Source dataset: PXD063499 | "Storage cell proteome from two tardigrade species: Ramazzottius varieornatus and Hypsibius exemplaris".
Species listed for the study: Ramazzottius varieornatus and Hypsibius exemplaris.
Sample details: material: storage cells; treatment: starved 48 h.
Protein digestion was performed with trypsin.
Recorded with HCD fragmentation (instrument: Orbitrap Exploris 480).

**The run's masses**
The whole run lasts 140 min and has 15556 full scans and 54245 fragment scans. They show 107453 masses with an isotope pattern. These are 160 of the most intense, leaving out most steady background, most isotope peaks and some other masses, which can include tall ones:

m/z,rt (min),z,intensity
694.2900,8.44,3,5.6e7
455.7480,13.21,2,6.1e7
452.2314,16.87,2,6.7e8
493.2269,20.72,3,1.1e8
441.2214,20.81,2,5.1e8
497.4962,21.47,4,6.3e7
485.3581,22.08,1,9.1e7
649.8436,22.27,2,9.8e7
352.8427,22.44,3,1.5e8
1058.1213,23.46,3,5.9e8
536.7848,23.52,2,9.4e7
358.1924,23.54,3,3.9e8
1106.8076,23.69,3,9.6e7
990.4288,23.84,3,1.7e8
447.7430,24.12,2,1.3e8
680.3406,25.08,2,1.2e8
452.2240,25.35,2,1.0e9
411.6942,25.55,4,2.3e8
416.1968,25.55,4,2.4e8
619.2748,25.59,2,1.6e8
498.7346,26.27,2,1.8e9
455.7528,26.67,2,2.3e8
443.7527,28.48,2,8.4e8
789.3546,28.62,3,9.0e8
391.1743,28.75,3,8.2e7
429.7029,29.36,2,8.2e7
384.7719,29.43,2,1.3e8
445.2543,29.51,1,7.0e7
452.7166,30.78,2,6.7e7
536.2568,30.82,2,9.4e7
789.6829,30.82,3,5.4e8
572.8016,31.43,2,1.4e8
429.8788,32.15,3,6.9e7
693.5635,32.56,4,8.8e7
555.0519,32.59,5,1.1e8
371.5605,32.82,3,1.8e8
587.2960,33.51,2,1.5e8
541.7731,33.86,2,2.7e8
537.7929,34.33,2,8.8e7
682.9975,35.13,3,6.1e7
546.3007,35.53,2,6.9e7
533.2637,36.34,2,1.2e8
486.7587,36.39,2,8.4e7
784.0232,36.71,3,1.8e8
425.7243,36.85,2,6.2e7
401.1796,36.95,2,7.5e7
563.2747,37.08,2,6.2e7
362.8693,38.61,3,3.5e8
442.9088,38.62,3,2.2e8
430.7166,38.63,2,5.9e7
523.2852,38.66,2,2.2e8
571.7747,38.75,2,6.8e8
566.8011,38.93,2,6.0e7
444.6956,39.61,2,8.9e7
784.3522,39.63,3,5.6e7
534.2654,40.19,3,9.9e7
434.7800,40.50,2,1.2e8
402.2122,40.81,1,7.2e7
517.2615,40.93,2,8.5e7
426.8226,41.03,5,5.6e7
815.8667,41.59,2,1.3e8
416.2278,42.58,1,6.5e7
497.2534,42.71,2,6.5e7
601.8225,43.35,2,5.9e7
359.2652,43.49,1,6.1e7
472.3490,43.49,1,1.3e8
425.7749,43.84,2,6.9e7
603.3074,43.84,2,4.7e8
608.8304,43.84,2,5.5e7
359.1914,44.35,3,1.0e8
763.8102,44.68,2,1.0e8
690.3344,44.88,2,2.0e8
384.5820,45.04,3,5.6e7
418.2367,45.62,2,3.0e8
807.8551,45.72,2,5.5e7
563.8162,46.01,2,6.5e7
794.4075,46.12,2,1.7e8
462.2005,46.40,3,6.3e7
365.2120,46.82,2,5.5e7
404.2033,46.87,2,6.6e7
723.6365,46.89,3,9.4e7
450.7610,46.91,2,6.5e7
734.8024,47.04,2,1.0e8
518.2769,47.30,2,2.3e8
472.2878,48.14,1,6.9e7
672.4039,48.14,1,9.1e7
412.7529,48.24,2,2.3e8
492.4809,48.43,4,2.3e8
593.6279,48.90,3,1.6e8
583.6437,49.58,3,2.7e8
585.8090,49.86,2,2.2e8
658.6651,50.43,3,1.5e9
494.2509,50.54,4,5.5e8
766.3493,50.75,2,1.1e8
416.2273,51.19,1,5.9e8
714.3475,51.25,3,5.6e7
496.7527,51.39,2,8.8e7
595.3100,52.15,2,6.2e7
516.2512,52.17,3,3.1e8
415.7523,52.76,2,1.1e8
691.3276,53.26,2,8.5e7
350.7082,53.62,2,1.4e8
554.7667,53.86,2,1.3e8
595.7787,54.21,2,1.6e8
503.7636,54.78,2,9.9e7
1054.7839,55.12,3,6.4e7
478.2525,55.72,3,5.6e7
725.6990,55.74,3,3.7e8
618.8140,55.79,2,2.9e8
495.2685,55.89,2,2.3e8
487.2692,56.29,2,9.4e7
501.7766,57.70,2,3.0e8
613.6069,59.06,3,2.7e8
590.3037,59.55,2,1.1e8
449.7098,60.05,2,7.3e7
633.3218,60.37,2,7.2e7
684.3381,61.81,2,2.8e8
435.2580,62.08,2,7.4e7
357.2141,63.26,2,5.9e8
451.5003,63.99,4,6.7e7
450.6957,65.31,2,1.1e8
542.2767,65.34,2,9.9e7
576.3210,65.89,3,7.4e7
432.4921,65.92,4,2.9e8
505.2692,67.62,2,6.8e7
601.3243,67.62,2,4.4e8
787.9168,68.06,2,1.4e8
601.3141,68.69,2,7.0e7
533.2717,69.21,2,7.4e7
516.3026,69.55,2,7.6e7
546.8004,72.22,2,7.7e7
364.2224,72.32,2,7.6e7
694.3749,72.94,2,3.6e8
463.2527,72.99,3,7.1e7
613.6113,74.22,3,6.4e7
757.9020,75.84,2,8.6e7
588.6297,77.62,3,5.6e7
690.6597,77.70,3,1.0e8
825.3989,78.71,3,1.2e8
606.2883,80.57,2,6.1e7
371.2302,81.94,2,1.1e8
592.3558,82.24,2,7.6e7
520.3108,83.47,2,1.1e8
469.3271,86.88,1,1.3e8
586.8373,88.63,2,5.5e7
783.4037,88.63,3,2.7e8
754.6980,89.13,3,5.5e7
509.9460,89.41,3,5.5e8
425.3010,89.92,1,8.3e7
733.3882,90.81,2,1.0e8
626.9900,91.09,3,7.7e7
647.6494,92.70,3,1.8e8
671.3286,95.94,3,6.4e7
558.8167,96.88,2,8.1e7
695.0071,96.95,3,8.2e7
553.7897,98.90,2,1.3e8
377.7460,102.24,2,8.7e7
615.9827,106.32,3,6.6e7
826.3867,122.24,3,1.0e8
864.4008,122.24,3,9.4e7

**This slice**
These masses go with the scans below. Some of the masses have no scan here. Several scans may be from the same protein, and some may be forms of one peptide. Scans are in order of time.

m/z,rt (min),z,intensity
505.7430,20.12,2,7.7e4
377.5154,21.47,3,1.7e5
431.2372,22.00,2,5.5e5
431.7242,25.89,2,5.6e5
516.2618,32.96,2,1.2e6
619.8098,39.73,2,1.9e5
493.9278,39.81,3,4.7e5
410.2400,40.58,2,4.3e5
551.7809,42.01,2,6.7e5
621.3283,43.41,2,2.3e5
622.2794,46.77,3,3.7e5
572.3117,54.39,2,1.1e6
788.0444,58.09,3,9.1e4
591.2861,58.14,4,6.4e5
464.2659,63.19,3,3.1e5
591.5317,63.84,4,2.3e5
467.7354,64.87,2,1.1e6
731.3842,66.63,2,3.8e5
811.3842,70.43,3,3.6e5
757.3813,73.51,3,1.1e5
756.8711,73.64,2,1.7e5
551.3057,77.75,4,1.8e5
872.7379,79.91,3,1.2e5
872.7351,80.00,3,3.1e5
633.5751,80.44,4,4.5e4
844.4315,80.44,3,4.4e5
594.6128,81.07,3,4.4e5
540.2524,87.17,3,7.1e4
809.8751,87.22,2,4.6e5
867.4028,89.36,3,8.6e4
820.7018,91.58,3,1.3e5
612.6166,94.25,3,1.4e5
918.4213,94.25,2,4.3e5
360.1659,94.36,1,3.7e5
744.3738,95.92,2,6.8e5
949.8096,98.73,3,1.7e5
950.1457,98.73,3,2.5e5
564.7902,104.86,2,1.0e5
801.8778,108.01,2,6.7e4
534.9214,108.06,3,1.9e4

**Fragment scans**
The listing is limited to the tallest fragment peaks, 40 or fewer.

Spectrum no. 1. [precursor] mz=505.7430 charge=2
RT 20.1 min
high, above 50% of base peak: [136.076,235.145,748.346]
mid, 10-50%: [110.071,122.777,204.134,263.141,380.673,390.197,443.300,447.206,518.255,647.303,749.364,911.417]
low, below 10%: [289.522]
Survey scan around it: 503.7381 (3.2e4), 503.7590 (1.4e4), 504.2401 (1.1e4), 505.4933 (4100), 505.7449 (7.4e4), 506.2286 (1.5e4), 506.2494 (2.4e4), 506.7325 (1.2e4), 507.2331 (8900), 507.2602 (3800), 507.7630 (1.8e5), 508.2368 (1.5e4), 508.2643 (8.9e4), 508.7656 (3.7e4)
Best candidate: VYTEGAGEGK (0.99)
Protein: Calponin-homology (CH) domain-containing protein (RvY_05566-1, A0A1D1UVH0)
Marked peaks:
136.076	Y immonium
204.134	y2
235.145	a2
263.141	b2
390.197	y4
447.206	y9-H2O^2+
518.255	y6
647.303	y7
748.346	y8
911.417	y9

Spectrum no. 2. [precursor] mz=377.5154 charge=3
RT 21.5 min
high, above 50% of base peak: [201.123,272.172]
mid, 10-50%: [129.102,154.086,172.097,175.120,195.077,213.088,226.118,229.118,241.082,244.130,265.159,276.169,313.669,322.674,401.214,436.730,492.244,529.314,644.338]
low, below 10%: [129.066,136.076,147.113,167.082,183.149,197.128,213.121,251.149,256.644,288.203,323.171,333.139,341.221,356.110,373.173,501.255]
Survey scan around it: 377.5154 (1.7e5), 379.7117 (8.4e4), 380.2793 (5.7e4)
Best candidate: EEDIDKEPR (0.99)
Protein: Calponin-homology (CH) domain-containing protein (RvY_05566-1, A0A1D1UVH0)
Marked peaks:
175.120	y1
201.123	internal DI-CO
229.118	internal DI
241.082	b2-H2O
244.130	internal DK
256.644	y4-NH3^2+
265.159	y4^2+
272.172	y2
313.669	y5-H2O^2+
322.674	y5^2+
356.110	b3-H2O
373.173	internal DKE
401.214	y3
436.730	y7^2+
492.244	y8-H2O^2+
501.255	y8^2+
529.314	y4
644.338	y5

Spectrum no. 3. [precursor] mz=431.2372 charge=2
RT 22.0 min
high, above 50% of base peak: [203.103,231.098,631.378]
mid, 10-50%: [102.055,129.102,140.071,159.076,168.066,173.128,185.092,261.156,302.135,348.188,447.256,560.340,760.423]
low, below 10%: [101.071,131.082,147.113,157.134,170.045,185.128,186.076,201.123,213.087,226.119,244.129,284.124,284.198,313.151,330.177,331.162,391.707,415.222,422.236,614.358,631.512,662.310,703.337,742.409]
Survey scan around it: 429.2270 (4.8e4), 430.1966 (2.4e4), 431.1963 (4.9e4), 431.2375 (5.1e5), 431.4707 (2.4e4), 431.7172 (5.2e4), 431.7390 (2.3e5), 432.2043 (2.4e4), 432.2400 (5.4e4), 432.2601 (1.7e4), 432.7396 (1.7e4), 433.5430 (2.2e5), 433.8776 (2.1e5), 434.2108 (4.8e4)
Best candidate: TEALVSNK (0.99)
Protein: Calponin-homology (CH) domain-containing protein (RvY_05566-1, A0A1D1UVH0)
Marked peaks:
102.055	E immonium
129.102	y1-H2O
147.113	y1
157.134	internal AL-CO
185.128	internal AL
203.103	a2
213.087	b2-H2O
231.098	b2
244.129	y2-NH3
261.156	y2
284.124	b3-H2O
284.198	internal ALV
302.135	b3
330.177	y3-H2O
331.162	y3-NH3
348.188	y3
415.222	b4
422.236	parent-H2O^2+
447.256	y4
560.340	y5
631.378	y6
742.409	y7-H2O
760.423	y7

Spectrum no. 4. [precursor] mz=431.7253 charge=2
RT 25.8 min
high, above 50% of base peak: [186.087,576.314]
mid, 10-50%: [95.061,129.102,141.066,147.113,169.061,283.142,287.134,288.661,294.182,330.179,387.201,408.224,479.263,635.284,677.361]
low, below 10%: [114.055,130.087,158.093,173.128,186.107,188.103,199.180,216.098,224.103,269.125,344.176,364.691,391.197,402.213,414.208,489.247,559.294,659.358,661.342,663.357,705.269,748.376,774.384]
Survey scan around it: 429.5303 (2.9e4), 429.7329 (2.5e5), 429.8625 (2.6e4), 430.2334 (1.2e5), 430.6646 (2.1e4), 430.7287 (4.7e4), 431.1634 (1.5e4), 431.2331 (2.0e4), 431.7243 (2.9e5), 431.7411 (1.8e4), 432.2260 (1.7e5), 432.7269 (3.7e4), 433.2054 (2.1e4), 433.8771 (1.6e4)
Best candidate: ANTPANFK (0.99)
Protein: Calponin-homology (CH) domain-containing protein (RvY_05566-1, A0A1D1UVH0)
Marked peaks:
129.102	y1-H2O
130.087	y1-NH3
147.113	y1
158.093	a2
169.061	b2-NH3
186.087	b2
188.103	internal NT-CO
216.098	internal NT
269.125	b3-H2O
283.142	internal PAN
287.134	b3
288.661	y5^2+
294.182	y2
330.179	y6-H2O^2+
387.201	y7-H2O^2+
391.197	y3-NH3
408.224	y3
479.263	y4
559.294	y5-NH3
576.314	y5
659.358	y6-H2O
677.361	y6
774.384	y7-NH3

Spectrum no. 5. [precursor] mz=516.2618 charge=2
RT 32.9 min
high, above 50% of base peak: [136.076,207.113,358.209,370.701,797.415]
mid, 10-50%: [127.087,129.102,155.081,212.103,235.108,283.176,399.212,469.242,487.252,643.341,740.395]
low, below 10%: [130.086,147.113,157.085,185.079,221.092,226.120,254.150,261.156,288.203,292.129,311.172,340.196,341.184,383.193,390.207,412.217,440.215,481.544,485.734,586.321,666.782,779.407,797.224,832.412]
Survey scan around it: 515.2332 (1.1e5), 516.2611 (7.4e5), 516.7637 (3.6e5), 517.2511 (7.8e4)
Best candidate: AYGPGVEPNK (0.99)
Protein: Calponin-homology (CH) domain-containing protein (RvY_05566-1, A0A1D1UVH0)
Marked peaks:
127.087	internal GP-CO
129.102	y1-H2O
130.086	y1-NH3
136.076	Y immonium
147.113	y1
155.081	internal GP
207.113	a2
212.103	internal PN
221.092	internal YG
235.108	b2
254.150	internal PGV
261.156	y2
292.129	b3
311.172	internal GPGV
340.196	y3-H2O
341.184	y3-NH3
358.209	y3
370.701	y7^2+
383.193	internal PGVE
390.207	y8-H2O^2+
399.212	y8^2+
440.215	internal VEPN
469.242	y4-H2O
487.252	y4
586.321	y5
643.341	y6
740.395	y7
779.407	y8-H2O
797.415	y8

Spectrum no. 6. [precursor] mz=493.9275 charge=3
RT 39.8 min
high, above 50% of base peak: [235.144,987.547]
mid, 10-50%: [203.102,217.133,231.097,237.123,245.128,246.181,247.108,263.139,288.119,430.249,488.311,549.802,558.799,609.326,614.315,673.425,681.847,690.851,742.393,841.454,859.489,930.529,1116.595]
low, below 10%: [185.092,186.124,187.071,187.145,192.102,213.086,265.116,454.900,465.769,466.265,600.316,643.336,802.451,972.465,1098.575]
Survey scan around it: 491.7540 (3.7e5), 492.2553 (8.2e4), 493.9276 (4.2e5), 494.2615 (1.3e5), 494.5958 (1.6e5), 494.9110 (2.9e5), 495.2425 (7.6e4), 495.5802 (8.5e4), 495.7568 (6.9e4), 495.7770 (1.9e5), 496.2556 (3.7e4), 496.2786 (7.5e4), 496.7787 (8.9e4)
Relative to scan 1, the neutral mass is about 469.29 Da heavier. The peaks in common include that scan's b2. Moved by the same mass: that scan's y2 to 673.425 (y6 here), y4 to 859.489 (y8 here), y6 to 987.547 (y10 here), y7 to 1116.595 (y11 here).
Best candidate: VYTEGAGEGKLEVK (0.99)
Protein: Calponin-homology (CH) domain-containing protein (RvY_05566-1, A0A1D1UVH0)
Marked peaks:
186.124	internal GK
187.071	internal EG
203.102	internal TE-CO
213.086	internal TE-H2O
231.097	internal TE
235.144	a2
237.123	internal YT-CO
245.128	b2-H2O
246.181	y2
247.108	internal YT-H2O
263.139	b2
265.116	internal YT
288.119	internal TEG
430.249	y8^2+
465.769	y9^2+
488.311	y4
549.802	y11-H2O^2+
558.799	y11^2+
600.316	y12-H2O^2+
609.326	y12^2+
673.425	y6
681.847	y13-H2O^2+
690.851	y13^2+
859.489	y8
930.529	y9
987.547	y10
1098.575	y11-H2O
1116.595	y11

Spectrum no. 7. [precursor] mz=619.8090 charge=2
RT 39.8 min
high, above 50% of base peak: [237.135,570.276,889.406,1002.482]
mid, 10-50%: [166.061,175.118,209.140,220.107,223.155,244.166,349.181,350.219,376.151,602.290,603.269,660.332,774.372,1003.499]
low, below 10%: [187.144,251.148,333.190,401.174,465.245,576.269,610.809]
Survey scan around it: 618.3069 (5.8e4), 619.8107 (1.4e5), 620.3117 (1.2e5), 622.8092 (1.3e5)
Best candidate: VHIDNPVDSSR (0.99)
Protein: Calponin-homology (CH) domain-containing protein (RvY_05566-1, A0A1D1UVH0)
Marked peaks:
175.118	y1
209.140	a2
223.155	internal HI-CO
237.135	b2
251.148	internal HI
349.181	y3
350.219	b3
465.245	b4
570.276	y10^2+
610.809	parent-H2O^2+
660.332	y6
774.372	y7
889.406	y8
1002.482	y9

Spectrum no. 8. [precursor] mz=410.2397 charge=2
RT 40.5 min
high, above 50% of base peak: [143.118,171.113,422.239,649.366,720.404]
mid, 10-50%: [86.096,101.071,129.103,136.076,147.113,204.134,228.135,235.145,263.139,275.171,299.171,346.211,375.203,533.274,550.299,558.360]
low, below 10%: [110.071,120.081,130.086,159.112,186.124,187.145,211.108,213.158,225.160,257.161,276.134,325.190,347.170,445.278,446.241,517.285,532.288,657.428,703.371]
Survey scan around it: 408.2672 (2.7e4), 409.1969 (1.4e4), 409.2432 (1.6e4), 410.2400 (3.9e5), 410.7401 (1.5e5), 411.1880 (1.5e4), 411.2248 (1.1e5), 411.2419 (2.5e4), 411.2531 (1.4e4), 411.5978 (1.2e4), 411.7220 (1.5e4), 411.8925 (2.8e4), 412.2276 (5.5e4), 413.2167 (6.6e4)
Best candidate: VAVQFAGK (0.99)
Protein: Calponin-homology (CH) domain-containing protein (RvY_05566-1, A0A1D1UVH0)
Marked peaks:
101.071	Q immonium
120.081	F immonium
129.103	y1-H2O
130.086	y1-NH3
143.118	a2
147.113	y1
171.113	b2
186.124	y2-H2O
204.134	y2
228.135	internal VQ
257.161	y3-H2O
275.171	y3
276.134	internal QF
299.171	internal AVQ
325.190	y6^2+
347.170	internal QFA
375.203	internal VQF
422.239	y4
446.241	internal AVQF
533.274	y5-NH3
550.299	y5
649.366	y6
703.371	y7-NH3
720.404	y7

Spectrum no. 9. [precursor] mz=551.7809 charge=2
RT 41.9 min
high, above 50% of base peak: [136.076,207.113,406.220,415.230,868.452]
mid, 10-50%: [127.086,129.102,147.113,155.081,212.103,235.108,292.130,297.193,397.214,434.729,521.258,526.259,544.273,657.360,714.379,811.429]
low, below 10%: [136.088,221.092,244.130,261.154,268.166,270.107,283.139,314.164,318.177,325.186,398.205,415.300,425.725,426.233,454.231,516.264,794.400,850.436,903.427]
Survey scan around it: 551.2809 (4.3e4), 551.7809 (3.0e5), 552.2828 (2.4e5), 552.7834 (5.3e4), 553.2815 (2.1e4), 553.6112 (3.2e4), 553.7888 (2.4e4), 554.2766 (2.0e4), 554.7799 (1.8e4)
Best candidate: AYGPGLEPGNK (0.99)
Protein: Calponin-homology (CH) domain-containing protein (RvY_05566-1, A0A1D1UVH0)
Marked peaks:
127.086	internal GP-CO
129.102	y1-H2O
136.076	Y immonium
147.113	y1
155.081	internal GP
207.113	a2
212.103	internal GPG
221.092	internal YG
235.108	b2
244.130	y2-NH3
261.154	y2
268.166	internal PGL
292.130	b3
318.177	y3
325.186	internal GPGL
397.214	y8-H2O^2+
398.205	y4-NH3
406.220	y8^2+
415.230	y4
425.725	y9-H2O^2+
434.729	y9^2+
516.264	y10^2+
526.259	y5-H2O
544.273	y5
657.360	y6
714.379	y7
794.400	y8-NH3
811.429	y8
850.436	y9-H2O
868.452	y9

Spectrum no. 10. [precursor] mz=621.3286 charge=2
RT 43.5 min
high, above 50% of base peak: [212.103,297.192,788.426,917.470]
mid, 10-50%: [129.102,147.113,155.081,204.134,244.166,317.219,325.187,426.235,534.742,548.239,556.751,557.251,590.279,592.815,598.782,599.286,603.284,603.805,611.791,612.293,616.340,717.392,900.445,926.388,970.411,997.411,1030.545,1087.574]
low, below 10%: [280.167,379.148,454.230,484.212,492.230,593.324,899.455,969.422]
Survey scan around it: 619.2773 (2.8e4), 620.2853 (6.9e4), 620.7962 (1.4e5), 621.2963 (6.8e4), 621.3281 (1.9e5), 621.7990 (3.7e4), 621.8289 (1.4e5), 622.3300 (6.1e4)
Best candidate: GPGLEATGNQIGK (0.99)
Protein: Calponin-homology (CH) domain-containing protein (RvY_05566-1, A0A1D1UVH0)
Marked peaks:
129.102	y1-H2O
147.113	y1
155.081	b2
204.134	y2
212.103	b3
297.192	a4
317.219	y3
325.187	b4
426.235	a5
454.230	b5
592.815	y12^2+
616.340	y6
717.392	y7
788.426	y8
899.455	y9-H2O
900.445	y9-NH3
917.470	y9
1030.545	y10
1087.574	y11

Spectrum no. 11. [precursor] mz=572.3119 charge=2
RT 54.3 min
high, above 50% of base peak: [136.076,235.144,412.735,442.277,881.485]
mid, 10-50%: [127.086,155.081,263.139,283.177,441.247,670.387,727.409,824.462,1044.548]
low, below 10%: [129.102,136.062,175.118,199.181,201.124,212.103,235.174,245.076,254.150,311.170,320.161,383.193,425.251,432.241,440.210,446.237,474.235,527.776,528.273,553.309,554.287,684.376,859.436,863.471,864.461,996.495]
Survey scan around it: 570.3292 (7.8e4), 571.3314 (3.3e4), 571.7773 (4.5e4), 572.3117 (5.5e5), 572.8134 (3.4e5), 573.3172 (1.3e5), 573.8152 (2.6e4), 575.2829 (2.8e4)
Best candidate: VYGPGVEPGIR (0.99)
Protein: Calponin-homology (CH) domain-containing protein (RvY_05566-1, A0A1D1UVH0)
Marked peaks:
127.086	internal GP-CO
136.076	Y immonium
155.081	internal GP
175.118	y1
212.103	internal GPG
235.144	a2
254.150	internal PGV
263.139	b2
311.170	internal GPGV
320.161	b3
383.193	internal PGVE
412.735	y8^2+
425.251	y4-NH3
432.241	y9-H2O^2+
441.247	y9^2+
442.277	y4
446.237	a5
474.235	b5
553.309	y5-H2O
670.387	y6
727.409	y7
824.462	y8
863.471	y9-H2O
864.461	y9-NH3
881.485	y9
1044.548	y10

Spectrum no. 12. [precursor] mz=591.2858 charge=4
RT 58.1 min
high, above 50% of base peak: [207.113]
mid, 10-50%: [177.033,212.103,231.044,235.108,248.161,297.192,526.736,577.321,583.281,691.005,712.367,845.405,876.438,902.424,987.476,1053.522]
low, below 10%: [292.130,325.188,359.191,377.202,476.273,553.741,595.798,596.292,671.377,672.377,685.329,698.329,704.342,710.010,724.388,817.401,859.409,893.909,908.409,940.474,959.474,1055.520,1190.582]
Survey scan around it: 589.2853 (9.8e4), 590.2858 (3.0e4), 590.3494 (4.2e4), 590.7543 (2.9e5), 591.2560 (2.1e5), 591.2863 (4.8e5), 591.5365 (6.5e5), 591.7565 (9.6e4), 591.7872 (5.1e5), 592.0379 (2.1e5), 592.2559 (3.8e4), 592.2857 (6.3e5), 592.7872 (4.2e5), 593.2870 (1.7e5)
Best candidate: AYGPGLNGGFTHHSNQFTVETK (0.99)
Protein: Calponin-homology (CH) domain-containing protein (RvY_05566-1, A0A1D1UVH0)
Marked peaks:
207.113	a2
212.103	internal GPG
235.108	b2
248.161	y2
292.130	b3
325.188	internal GPGL
359.191	y3-H2O
377.202	y3
476.273	y4
577.321	y5
595.798	y10^2+
691.005	y19^3+
710.010	y20^3+
724.388	y6
845.405	y15^2+
893.909	y16-NH3^2+
902.424	y16^2+
987.476	y18^2+
1053.522	y9
1055.520	y20-H2O^2+
1190.582	y10

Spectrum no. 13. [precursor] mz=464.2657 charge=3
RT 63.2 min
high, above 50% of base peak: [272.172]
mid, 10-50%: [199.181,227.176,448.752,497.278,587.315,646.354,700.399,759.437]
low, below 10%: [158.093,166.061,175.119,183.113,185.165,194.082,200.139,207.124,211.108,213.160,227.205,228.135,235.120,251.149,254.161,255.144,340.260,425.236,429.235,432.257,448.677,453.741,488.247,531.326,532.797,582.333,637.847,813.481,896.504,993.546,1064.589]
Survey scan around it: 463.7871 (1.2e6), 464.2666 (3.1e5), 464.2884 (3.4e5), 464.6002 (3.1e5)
Best candidate: VQVAPHIDVSGIR (0.99)
Protein: Calponin-homology (CH) domain-containing protein (RvY_05566-1, A0A1D1UVH0)
Marked peaks:
158.093	y1-NH3
175.119	y1
200.139	a2
211.108	b2-NH3
228.135	b2
432.257	y4
448.752	y8^2+
497.278	y9^2+
531.326	y5
532.797	y10^2+
582.333	y11^2+
637.847	y12-NH3^2+
646.354	y6
759.437	y7
896.504	y8
993.546	y9
1064.589	y10
Probable co-eluting peptide: LLIVTDPR [z=2] - b2 227.176, y2 272.172, b3 340.260, y4 488.247, y5 587.315, y6 700.399, y7 813.481

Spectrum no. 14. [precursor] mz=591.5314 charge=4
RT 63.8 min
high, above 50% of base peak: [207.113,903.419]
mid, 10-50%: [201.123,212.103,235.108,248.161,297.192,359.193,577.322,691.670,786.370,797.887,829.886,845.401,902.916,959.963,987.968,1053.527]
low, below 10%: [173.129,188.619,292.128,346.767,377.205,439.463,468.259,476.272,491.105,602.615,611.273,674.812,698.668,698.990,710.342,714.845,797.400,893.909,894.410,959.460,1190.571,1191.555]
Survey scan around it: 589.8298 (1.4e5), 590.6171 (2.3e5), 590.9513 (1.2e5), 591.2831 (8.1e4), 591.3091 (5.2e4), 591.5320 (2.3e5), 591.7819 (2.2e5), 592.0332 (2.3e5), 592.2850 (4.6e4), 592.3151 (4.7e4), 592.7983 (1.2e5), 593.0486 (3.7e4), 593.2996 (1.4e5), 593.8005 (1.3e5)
Relative to scan 12, the neutral mass is about 0.98 Da heavier. Recurring here: that scan's b3, y2, y3, y4, y5, y9, y10 and y15^2+. Shifted by that mass, divided by the ion's charge: that scan's y16^2+ to 902.916, y18^2+ to 987.968, y20^3+ to 710.342.
Best candidate: AYGPGLN[+0.9840]GGFTHHSNQFTVETK (0.98)
Protein: Calponin-homology (CH) domain-containing protein (RvY_05566-1, A0A1D1UVH0)
Marked peaks:
173.129	internal TV-CO
201.123	internal TV
207.113	a2
212.103	internal GPG
235.108	b2
248.161	y2
292.128	b3
359.193	y3-H2O
377.205	y3
476.272	y4
577.322	y5
710.342	y20^3+
714.845	y12^2+
845.401	y15^2+
893.909	b17^2+
894.410	y16-NH3^2+
902.916	y16^2+
903.419	y16^2+ 13C
959.460	y17^2+
959.963	y17^2+ 13C
987.968	y18^2+
1053.527	y9
1190.571	y10

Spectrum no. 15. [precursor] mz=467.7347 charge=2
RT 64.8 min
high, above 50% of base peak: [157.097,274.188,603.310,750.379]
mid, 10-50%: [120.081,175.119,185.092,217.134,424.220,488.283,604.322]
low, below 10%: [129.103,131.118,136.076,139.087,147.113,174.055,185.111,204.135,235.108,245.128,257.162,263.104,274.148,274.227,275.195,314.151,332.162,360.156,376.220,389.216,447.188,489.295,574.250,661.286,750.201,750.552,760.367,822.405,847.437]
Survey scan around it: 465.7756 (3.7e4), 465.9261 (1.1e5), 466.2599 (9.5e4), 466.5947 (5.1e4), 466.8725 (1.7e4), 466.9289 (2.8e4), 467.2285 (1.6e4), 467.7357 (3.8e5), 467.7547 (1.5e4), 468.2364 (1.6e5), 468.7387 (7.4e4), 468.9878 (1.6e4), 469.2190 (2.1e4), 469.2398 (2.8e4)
Best candidate: SPFDVDVR (0.99)
Protein: Calponin-homology (CH) domain-containing protein (RvY_05566-1, A0A1D1UVH0)
Marked peaks:
120.081	F immonium
157.097	a2
175.119	y1
185.092	b2
217.134	internal PF-CO
235.108	internal FD-CO
245.128	internal PF
257.162	y2-NH3
263.104	internal FD
274.188	y2
314.151	b3-H2O
332.162	b3
360.156	internal PFD
389.216	y3
424.220	y7^2+
447.188	b4
488.283	y4
574.250	internal PFDVD
603.310	y5
661.286	b6
750.379	y6
847.437	y7

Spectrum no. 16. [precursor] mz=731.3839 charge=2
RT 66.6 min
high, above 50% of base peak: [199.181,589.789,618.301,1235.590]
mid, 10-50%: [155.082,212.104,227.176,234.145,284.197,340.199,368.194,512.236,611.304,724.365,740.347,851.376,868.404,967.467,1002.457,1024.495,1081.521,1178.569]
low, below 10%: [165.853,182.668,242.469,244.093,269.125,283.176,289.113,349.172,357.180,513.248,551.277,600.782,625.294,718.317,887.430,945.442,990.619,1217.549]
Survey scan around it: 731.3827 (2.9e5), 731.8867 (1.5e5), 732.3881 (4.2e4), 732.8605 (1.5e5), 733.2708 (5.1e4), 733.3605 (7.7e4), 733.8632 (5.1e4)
Best candidate: IIGPGGVQEVYDSK (0.99)
Protein: Calponin-homology (CH) domain-containing protein (RvY_05566-1, A0A1D1UVH0)
Marked peaks:
155.082	internal GP
199.181	a2
212.104	internal GPG
227.176	b2
234.145	y2
269.125	internal GPGG
284.197	b3
349.172	y3
357.180	internal VQE
512.236	y4
589.789	y11^2+
611.304	y5
618.301	y12^2+
740.347	y6
851.376	y7-NH3
868.404	y7
967.467	y8
1024.495	y9
1081.521	y10
1178.569	y11
1235.590	y12

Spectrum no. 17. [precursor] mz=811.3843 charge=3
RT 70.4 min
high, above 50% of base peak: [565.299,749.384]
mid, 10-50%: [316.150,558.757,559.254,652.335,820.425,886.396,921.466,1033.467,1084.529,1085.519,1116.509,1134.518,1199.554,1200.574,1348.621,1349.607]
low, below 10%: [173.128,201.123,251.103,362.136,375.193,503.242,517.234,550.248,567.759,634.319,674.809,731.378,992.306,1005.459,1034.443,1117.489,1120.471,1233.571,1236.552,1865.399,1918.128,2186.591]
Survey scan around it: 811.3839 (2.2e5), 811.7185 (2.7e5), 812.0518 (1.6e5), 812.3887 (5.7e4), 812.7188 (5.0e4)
Best candidate: INDNRDGTFTVDYTAPSPGTYK (0.90)
Protein: Calponin-homology (CH) domain-containing protein (RvY_05566-1, A0A1D1UVH0)
Marked peaks:
173.128	internal TV-CO
201.123	internal TV
316.150	internal TVD
375.193	y7^2+
517.234	b9^2+
558.757	b10-H2O^2+
559.254	b10-NH3^2+
565.299	y5
567.759	b10^2+
634.319	y6-H2O
652.335	y6
674.809	b12^2+
731.378	y7-H2O
749.384	y7
820.425	y8
886.396	b8
921.466	y9
1033.467	b9
1084.529	y10
1116.509	b10-H2O
1117.489	b10-NH3
1134.518	b10
1199.554	y11
1233.571	b11
1348.621	b12

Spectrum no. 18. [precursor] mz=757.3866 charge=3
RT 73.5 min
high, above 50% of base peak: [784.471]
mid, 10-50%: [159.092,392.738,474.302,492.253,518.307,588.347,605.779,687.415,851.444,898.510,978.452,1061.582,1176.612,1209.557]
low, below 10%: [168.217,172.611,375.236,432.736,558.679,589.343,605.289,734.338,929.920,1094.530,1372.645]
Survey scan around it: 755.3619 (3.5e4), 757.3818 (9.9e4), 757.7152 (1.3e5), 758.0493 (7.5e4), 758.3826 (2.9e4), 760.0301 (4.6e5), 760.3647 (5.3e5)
Best candidate: APLHVSVM[+15.9949]DQDYNPVNVTVR (0.90)
Protein: Calponin-homology (CH) domain-containing protein (RvY_05566-1, A0A1D1UVH0)
Marked peaks:
375.236	y3
392.738	y7^2+
474.302	y4
518.307	b5
588.347	y5
605.289	b11^2+
687.415	y6
784.471	y7
851.444	b8
898.510	y8
1061.582	y9
1094.530	b10
1176.612	y10
1209.557	b11

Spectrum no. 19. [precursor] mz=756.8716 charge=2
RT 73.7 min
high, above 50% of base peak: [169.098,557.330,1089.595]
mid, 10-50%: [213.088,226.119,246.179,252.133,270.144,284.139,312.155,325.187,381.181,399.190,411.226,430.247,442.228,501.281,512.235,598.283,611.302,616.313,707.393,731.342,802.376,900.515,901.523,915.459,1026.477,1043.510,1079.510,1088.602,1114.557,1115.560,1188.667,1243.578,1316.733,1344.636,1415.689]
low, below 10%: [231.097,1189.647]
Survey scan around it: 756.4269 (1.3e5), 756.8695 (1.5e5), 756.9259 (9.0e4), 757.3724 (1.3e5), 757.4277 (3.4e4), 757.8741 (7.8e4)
Best candidate: PATEAQLADDAPWK (0.99)
Protein: Calponin-homology (CH) domain-containing protein (RvY_05566-1, A0A1D1UVH0)
Marked peaks:
169.098	b2
213.088	internal TE-H2O
231.097	internal TE
252.133	b3-H2O
270.144	b3
284.139	internal PW
381.181	b4-H2O
399.190	b4
430.247	y3
442.228	internal EAQL
501.281	y4
598.283	b6
616.313	y5
731.342	y6
802.376	y7
915.459	y8
1026.477	y9-NH3
1043.510	y9
1114.557	y10
1115.560	y10 13C
1243.578	y11
1344.636	y12
1415.689	y13

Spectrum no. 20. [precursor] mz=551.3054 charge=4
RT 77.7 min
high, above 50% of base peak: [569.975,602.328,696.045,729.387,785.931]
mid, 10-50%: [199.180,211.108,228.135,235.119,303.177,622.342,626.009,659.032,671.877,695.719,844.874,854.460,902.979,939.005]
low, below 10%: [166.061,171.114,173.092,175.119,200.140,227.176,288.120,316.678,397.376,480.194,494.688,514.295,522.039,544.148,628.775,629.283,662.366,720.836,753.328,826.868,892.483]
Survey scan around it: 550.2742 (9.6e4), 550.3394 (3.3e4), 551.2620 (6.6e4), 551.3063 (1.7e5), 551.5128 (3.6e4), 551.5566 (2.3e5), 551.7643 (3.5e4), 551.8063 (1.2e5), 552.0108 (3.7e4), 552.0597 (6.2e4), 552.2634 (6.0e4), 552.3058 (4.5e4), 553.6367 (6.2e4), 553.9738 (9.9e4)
Against scan 13, the neutral mass is about 811.42 Da heavier. Shared peaks include scan 13's b2 and y1. Moved by the same mass, divided by the ion's charge: that scan's y8^2+ to 854.460 (y15^2+ here), y9^2+ to 902.979 (y16^2+ here).
Best candidate: VQVAPHIDVSGIRVEGLEQR (0.99)
Protein: Calponin-homology (CH) domain-containing protein (RvY_05566-1, A0A1D1UVH0)
Marked peaks:
171.114	internal VA
175.119	y1
200.140	a2
211.108	b2-NH3
228.135	b2
235.119	internal PH
303.177	y2
316.678	b6^2+
569.975	y15^3+
602.328	y5
622.342	y11^2+
626.009	y17^3+
659.032	y18^3+
671.877	y12^2+
729.387	y13^2+
785.931	y14^2+
854.460	y15^2+
902.979	y16^2+

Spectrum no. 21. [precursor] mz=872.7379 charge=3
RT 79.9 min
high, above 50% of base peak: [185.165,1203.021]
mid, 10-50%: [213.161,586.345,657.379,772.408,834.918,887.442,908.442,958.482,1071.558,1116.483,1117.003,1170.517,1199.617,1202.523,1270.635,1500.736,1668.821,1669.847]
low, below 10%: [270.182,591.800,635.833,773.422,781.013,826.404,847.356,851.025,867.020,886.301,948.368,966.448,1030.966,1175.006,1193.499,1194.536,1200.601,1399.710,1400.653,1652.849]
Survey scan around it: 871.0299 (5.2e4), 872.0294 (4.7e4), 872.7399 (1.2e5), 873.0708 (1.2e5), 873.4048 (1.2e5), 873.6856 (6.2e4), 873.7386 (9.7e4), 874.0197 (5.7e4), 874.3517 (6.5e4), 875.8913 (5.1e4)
Best candidate: LVGDGDEDM[+15.9949]PATEAQLADDAPWKR (0.99)
Protein: Calponin-homology (CH) domain-containing protein (RvY_05566-1, A0A1D1UVH0)
Marked peaks:
185.165	a2
213.161	b2
270.182	b3
586.345	y4
591.800	y10-NH3^2+
635.833	y11^2+
657.379	y5
772.408	y6
826.404	y15-NH3^2+
834.918	y15^2+
887.442	y7
908.442	y16^2+
948.368	b9
958.482	y8
1071.558	y9
1116.483	y20^2+
1170.517	y22-CH4SO^2+
1193.499	y22-H2O^2+
1199.617	y10
1202.523	y22^2+
1203.021	y22^2+ 13C
1270.635	y11
1399.710	y12
1500.736	y13
1668.821	y15

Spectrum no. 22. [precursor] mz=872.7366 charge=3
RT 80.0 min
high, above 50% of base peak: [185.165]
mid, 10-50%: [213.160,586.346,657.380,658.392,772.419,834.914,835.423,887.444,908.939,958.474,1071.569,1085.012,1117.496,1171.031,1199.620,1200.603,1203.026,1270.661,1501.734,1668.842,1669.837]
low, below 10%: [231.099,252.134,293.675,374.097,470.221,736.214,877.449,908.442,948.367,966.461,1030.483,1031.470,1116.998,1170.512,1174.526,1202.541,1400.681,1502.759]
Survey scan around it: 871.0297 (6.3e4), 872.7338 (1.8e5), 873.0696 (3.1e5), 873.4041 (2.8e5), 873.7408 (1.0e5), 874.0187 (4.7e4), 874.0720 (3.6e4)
Same precursor as scan 21 and at about the same time. Recurring here: scan 21's y8, y9, y10, y11, y15, y15^2+, y16^2+ and y22^2+.
Best candidate: LVGDGDEDM[+15.9949]PATEAQLADDAPWKR (0.99)
Protein: Calponin-homology (CH) domain-containing protein (RvY_05566-1, A0A1D1UVH0)
Marked peaks:
185.165	a2
213.160	b2
231.099	internal TE
293.675	y4^2+
586.346	y4
657.380	y5
772.419	y6
834.914	y15^2+
835.423	y15^2+ 13C
887.444	y7
908.442	y16^2+
908.939	y16^2+ 13C
948.367	b9
958.474	y8
1030.483	y18^2+
1071.569	y9
1199.620	y10
1202.541	y22^2+
1270.661	y11
1668.842	y15
1669.837	y15 13C

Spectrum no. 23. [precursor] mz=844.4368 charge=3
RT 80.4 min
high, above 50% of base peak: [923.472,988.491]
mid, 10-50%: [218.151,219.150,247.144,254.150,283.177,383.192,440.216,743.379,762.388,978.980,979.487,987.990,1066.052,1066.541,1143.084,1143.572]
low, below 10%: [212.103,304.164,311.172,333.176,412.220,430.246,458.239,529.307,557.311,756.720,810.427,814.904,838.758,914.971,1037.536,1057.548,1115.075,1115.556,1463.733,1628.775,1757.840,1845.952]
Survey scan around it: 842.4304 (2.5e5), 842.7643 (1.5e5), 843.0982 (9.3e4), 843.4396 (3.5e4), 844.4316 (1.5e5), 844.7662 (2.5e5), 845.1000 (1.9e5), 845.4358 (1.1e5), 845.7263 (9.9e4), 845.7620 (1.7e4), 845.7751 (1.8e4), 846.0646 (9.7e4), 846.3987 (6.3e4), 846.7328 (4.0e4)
Best candidate: VFGPGVEPEGVQTGRPTEFTIDAK (0.90)
Protein: Calponin-homology (CH) domain-containing protein (RvY_05566-1, A0A1D1UVH0)
Marked peaks:
212.103	internal GPG
218.151	y2
219.150	a2
247.144	b2
254.150	internal PGV
304.164	b3
311.172	internal GPGV
333.176	y3
383.192	internal PGVE
412.220	y7^2+
430.246	a5
458.239	b5
529.307	y5-H2O
557.311	b6
743.379	y21^3+
762.388	y22^3+
810.427	y15^2+
838.758	parent-NH3^3+
914.971	y17-NH3^2+
923.472	y17^2+
978.980	y18-H2O^2+
979.487	y18-NH3^2+
987.990	y18^2+
988.491	y18^2+ 13C
1037.536	y19^2+
1066.052	y20^2+
1143.084	y22^2+
1463.733	y13
1845.952	y17

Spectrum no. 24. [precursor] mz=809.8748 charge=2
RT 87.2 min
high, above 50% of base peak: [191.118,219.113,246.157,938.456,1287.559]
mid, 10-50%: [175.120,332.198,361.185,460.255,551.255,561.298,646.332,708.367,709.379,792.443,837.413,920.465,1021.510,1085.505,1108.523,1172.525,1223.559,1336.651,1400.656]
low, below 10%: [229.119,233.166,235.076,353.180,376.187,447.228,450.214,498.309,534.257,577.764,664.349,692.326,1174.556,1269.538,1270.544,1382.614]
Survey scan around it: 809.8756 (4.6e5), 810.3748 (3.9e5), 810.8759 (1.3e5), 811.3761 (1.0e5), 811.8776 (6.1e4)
Best candidate: AFLDSM[+15.9949]TEFTVDAR (0.99)
Protein: Calponin-homology (CH) domain-containing protein (RvY_05566-1, A0A1D1UVH0)
Marked peaks:
175.120	y1
191.118	a2
219.113	b2
229.119	internal LD
235.076	internal SM[+15.9949]
246.157	y2
332.198	b3
361.185	y3
376.187	internal FLD
447.228	b4
460.255	y4
534.257	b5
561.298	y5
577.764	y10-H2O^2+
708.367	y6
837.413	y7
920.465	y8-H2O
938.456	y8
1085.505	y9
1172.525	y10
1223.559	y11-CH4SO
1269.538	y11-H2O
1270.544	y11-NH3
1287.559	y11
1336.651	y12-CH4SO
1382.614	y12-H2O
1400.656	y12

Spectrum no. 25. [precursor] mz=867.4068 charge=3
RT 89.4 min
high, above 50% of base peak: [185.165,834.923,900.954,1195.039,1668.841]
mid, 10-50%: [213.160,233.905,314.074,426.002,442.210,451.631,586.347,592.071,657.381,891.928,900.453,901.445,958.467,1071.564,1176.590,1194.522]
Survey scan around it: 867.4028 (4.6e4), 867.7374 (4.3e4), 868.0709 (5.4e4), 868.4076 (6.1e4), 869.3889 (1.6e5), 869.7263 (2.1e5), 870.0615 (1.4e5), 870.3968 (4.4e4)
Against scan 22, this peptide measures about 15.99 Da lighter. Shared peaks include scan 22's b2, y4, y5, y8, y9, y15 and y15^2+. Shifted by that mass, divided by the ion's charge: that scan's y16^2+ to 900.453, y22^2+ to 1194.522.
Best candidate: LVGDGDEDMPATEAQLADDAPWKR (0.90)
Protein: Calponin-homology (CH) domain-containing protein (RvY_05566-1, A0A1D1UVH0)
Marked peaks:
185.165	a2
213.160	b2
586.347	y4
657.381	y5
834.923	y15^2+
891.928	y16-NH3^2+
900.453	y16^2+
900.954	y16^2+ 13C
958.467	y8
1071.564	y9
1194.522	y22^2+
1668.841	y15

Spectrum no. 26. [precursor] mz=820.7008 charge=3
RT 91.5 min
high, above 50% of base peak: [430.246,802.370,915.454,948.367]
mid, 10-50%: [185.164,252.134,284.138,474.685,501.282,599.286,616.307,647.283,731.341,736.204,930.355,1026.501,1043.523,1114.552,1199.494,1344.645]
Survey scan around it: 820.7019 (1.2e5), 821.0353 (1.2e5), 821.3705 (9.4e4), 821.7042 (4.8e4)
Compared with scan 22, this peptide measures about 156.11 Da lighter. Recurring here: scan 22's b9. Shifted by that mass: that scan's y4 to 430.246 (y3 here), y5 to 501.282 (y4 here), y6 to 616.307 (y5 here), y7 to 731.341 (y6 here), y8 to 802.370 (y7 here).
Best candidate: LVGDGDEDM[+15.9949]PATEAQLADDAPWK (0.90)
Protein: Calponin-homology (CH) domain-containing protein (RvY_05566-1, A0A1D1UVH0)
Marked peaks:
185.164	a2
284.138	internal PW
430.246	y3
501.282	y4
599.286	y5-NH3
616.307	y5
731.341	y6
802.370	y7
915.454	y8
930.355	b9-H2O
948.367	b9
1026.501	y9-NH3
1043.523	y9
1114.552	y10
1199.494	b12-H2O
1344.645	y12

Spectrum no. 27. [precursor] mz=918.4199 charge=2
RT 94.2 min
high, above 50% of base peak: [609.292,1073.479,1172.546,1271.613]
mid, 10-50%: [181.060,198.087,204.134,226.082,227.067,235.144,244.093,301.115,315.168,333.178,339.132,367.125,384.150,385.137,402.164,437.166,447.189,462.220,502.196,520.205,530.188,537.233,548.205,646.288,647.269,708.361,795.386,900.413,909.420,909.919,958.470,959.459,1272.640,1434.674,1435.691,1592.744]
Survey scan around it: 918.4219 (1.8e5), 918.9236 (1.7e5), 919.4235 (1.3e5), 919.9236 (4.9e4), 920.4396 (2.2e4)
Best candidate: QDGTYVVDYSVFEEGK (0.99)
Protein: Calponin-homology (CH) domain-containing protein (RvY_05566-1, A0A1D1UVH0)
Marked peaks:
204.134	y2
226.082	b2-H2O
227.067	b2-NH3
244.093	b2
301.115	b3
315.168	y3-H2O
333.178	y3
384.150	b4-H2O
385.137	b4-NH3
402.164	b4
437.166	internal DGTY
462.220	y4
548.205	b5-NH3
609.292	y5
646.288	b6-H2O
647.269	b6-NH3
708.361	y6
795.386	y7
909.420	parent-H2O^2+
909.919	parent-NH3^2+
1073.479	y9
1172.546	y10
1271.613	y11
1434.674	y12
1592.744	y14

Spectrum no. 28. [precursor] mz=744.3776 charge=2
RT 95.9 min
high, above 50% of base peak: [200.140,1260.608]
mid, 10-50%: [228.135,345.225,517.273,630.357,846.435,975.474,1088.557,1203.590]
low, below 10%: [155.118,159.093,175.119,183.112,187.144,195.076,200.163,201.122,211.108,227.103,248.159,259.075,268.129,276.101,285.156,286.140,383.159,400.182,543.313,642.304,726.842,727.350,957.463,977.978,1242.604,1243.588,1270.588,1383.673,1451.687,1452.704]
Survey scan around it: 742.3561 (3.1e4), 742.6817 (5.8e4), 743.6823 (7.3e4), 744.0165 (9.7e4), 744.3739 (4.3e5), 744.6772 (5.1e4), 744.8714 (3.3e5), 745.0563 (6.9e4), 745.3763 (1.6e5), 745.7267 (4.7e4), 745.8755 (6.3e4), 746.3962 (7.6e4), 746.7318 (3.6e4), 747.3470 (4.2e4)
Best candidate: NIGDLETDLGDGLR (0.90)
Protein: Calponin-homology (CH) domain-containing protein (RvY_05566-1, A0A1D1UVH0)
Marked peaks:
175.119	y1
200.140	a2
211.108	b2-NH3
228.135	b2
268.129	b3-NH3
285.156	b3
286.140	internal IGD
345.225	y3
383.159	b4-NH3
400.182	b4
517.273	y5
630.357	y6
642.304	b6
846.435	y8
957.463	y9-H2O
975.474	y9
1088.557	y10
1203.590	y11
1242.604	y12-H2O
1243.588	y12-NH3
1260.608	y12

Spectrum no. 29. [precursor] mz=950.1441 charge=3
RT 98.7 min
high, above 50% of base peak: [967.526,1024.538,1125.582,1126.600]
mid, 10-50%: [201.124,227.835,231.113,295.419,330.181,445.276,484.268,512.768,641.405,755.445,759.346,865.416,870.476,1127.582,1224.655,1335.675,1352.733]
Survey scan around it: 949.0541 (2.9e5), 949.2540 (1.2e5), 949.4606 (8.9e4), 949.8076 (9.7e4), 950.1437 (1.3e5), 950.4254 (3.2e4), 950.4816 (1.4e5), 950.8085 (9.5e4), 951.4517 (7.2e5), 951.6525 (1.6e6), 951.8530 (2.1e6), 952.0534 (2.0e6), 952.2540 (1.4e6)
Best candidate: FTVETFSAGAGNVDVQVTGPDGGPVAAGVK selected as M+1 (0.90)
Protein: Calponin-homology (CH) domain-containing protein (RvY_05566-1, A0A1D1UVH0)
Marked peaks:
201.124	internal TV
231.113	b2-H2O
330.181	b3-H2O
445.276	y5
484.268	y11^2+
512.768	y12^2+
641.405	y7
755.445	y9
865.416	b8-H2O
870.476	y10
967.526	y11
1024.538	y12
1125.582	y13
1224.655	y14
1335.675	y15-NH3
1352.733	y15

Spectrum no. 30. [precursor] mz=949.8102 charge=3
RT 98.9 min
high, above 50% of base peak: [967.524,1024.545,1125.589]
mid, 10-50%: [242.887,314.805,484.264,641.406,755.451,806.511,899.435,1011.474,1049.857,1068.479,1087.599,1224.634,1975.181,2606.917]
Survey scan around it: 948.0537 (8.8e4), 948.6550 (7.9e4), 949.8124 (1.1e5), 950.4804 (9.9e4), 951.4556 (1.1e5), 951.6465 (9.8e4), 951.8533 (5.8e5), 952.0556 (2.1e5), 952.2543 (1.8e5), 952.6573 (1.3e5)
Best candidate: FTVETFSAGAGNVDVQVTGPDGGPVAAGVK (0.90)
Protein: Calponin-homology (CH) domain-containing protein (RvY_05566-1, A0A1D1UVH0)
Marked peaks:
484.264	y11^2+
641.406	y7
755.451	y9
967.524	y11
1011.474	b10
1024.545	y12
1068.479	b11
1125.589	y13
1224.634	y14

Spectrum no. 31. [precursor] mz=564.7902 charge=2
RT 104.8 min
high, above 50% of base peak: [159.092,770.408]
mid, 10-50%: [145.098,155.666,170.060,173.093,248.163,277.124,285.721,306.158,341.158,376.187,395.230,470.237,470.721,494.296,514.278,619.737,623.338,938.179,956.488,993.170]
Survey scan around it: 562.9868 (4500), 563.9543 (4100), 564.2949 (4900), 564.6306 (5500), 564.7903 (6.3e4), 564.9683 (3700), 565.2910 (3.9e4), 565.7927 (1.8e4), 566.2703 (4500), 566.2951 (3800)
Best candidate: ATWFEVFTK (0.99)
Protein: Calponin-homology (CH) domain-containing protein (RvY_05566-1, A0A1D1UVH0)
Marked peaks:
145.098	a2
159.092	W immonium
173.093	b2
248.163	y2
341.158	b3-H2O
376.187	internal FEV
395.230	y3
470.237	y7-NH3^2+
494.296	y4
623.338	y5
770.408	y6
956.488	y7

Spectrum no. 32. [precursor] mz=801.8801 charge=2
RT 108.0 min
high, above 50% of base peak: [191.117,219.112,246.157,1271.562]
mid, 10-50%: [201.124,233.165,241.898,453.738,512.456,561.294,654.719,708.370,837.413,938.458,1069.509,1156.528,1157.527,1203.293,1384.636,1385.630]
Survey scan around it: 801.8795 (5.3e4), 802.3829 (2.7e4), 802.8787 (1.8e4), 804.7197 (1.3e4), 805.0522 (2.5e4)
Against scan 24, this peptide measures about 15.99 Da lighter. Shared peaks include scan 24's b2, y2, y5, y6, y7 and y8. Moved by the same mass: that scan's y9 to 1069.509, y10 to 1156.528, y11 to 1271.562.
Best candidate: AFLDSMTEFTVDAR (0.99)
Protein: Calponin-homology (CH) domain-containing protein (RvY_05566-1, A0A1D1UVH0)
Marked peaks:
191.117	a2
201.124	internal TV
219.112	b2
246.157	y2
561.294	y5
708.370	y6
837.413	y7
938.458	y8
1069.509	y9
1156.528	y10
1157.527	y10 13C
1271.562	y11
1384.636	y12
1385.630	y12 13C

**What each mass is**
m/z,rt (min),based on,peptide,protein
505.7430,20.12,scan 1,VYTEGAGEGK,Calponin-homology (CH) domain-containing protein (A0A1D1UVH0)
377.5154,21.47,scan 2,EEDIDKEPR,Calponin-homology (CH) domain-containing protein (A0A1D1UVH0)
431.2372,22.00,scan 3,TEALVSNK,Calponin-homology (CH) domain-containing protein (A0A1D1UVH0)
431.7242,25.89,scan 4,ANTPANFK,Calponin-homology (CH) domain-containing protein (A0A1D1UVH0)
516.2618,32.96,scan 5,AYGPGVEPNK,Calponin-homology (CH) domain-containing protein (A0A1D1UVH0)
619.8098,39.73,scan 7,VHIDNPVDSSR,Calponin-homology (CH) domain-containing protein (A0A1D1UVH0)
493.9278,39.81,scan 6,VYTEGAGEGKLEVK,Calponin-homology (CH) domain-containing protein (A0A1D1UVH0)
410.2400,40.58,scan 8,VAVQFAGK,Calponin-homology (CH) domain-containing protein (A0A1D1UVH0)
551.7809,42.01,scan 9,AYGPGLEPGNK,Calponin-homology (CH) domain-containing protein (A0A1D1UVH0)
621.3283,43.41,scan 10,GPGLEATGNQIGK,Calponin-homology (CH) domain-containing protein (A0A1D1UVH0)
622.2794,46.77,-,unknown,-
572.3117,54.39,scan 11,VYGPGVEPGIR,Calponin-homology (CH) domain-containing protein (A0A1D1UVH0)
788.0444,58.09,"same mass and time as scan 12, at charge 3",AYGPGLNGGFTHHSNQFTVETK,Calponin-homology (CH) domain-containing protein (A0A1D1UVH0)
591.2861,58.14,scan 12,AYGPGLNGGFTHHSNQFTVETK,Calponin-homology (CH) domain-containing protein (A0A1D1UVH0)
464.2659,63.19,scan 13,VQVAPHIDVSGIR,Calponin-homology (CH) domain-containing protein (A0A1D1UVH0)
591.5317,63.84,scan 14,AYGPGLN[+0.9840]GGFTHHSNQFTVETK,Calponin-homology (CH) domain-containing protein (A0A1D1UVH0)
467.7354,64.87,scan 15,SPFDVDVR,Calponin-homology (CH) domain-containing protein (A0A1D1UVH0)
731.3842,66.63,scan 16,IIGPGGVQEVYDSK,Calponin-homology (CH) domain-containing protein (A0A1D1UVH0)
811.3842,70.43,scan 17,INDNRDGTFTVDYTAPSPGTYK,Calponin-homology (CH) domain-containing protein (A0A1D1UVH0)
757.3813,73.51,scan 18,APLHVSVM[+15.9949]DQDYNPVNVTVR,Calponin-homology (CH) domain-containing protein (A0A1D1UVH0)
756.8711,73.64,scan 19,PATEAQLADDAPWK,Calponin-homology (CH) domain-containing protein (A0A1D1UVH0)
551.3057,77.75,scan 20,VQVAPHIDVSGIRVEGLEQR,Calponin-homology (CH) domain-containing protein (A0A1D1UVH0)
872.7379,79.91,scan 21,LVGDGDEDM[+15.9949]PATEAQLADDAPWKR,Calponin-homology (CH) domain-containing protein (A0A1D1UVH0)
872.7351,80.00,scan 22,LVGDGDEDM[+15.9949]PATEAQLADDAPWKR,Calponin-homology (CH) domain-containing protein (A0A1D1UVH0)
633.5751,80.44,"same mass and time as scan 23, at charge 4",VFGPGVEPEGVQTGRPTEFTIDAK,Calponin-homology (CH) domain-containing protein (A0A1D1UVH0)
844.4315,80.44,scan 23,VFGPGVEPEGVQTGRPTEFTIDAK,Calponin-homology (CH) domain-containing protein (A0A1D1UVH0)
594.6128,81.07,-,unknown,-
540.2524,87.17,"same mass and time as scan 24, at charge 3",AFLDSM[+15.9949]TEFTVDAR,Calponin-homology (CH) domain-containing protein (A0A1D1UVH0)
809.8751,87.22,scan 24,AFLDSM[+15.9949]TEFTVDAR,Calponin-homology (CH) domain-containing protein (A0A1D1UVH0)
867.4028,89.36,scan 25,LVGDGDEDMPATEAQLADDAPWKR,Calponin-homology (CH) domain-containing protein (A0A1D1UVH0)
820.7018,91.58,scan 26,LVGDGDEDM[+15.9949]PATEAQLADDAPWK,Calponin-homology (CH) domain-containing protein (A0A1D1UVH0)
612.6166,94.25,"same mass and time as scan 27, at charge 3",QDGTYVVDYSVFEEGK,Calponin-homology (CH) domain-containing protein (A0A1D1UVH0)
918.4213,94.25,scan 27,QDGTYVVDYSVFEEGK,Calponin-homology (CH) domain-containing protein (A0A1D1UVH0)
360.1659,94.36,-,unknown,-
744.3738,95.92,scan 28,NIGDLETDLGDGLR,Calponin-homology (CH) domain-containing protein (A0A1D1UVH0)
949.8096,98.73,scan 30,FTVETFSAGAGNVDVQVTGPDGGPVAAGVK,Calponin-homology (CH) domain-containing protein (A0A1D1UVH0)
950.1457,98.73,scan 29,FTVETFSAGAGNVDVQVTGPDGGPVAAGVK selected as M+1,Calponin-homology (CH) domain-containing protein (A0A1D1UVH0)
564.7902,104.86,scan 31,ATWFEVFTK,Calponin-homology (CH) domain-containing protein (A0A1D1UVH0)
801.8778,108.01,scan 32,AFLDSMTEFTVDAR,Calponin-homology (CH) domain-containing protein (A0A1D1UVH0)
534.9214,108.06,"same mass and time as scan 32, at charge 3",AFLDSMTEFTVDAR,Calponin-homology (CH) domain-containing protein (A0A1D1UVH0)

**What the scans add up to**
- Scans 1, 2, 3, 4, 5, 6, 7, 8, 9, 10, 11, 12, 13, 14, 15, 16, 17, 18, 19, 20, 21, 22, 23, 24, 25, 26, 27, 28, 29, 30, 31 and 32: 27 peptides of Calponin-homology (CH) domain-containing protein (RvY_05566-1, A0A1D1UVH0). These scans cover residues 50-82, 102-115, 324-334, 341-370, 393-400, 405-412, 425-446, 542-569, 713-736, 741-760, 810-820, 855-876, 893-926, 948-971, 1003-1024, 1083-1093, 1096-1105 and 1108-1115 of its 2276 residues.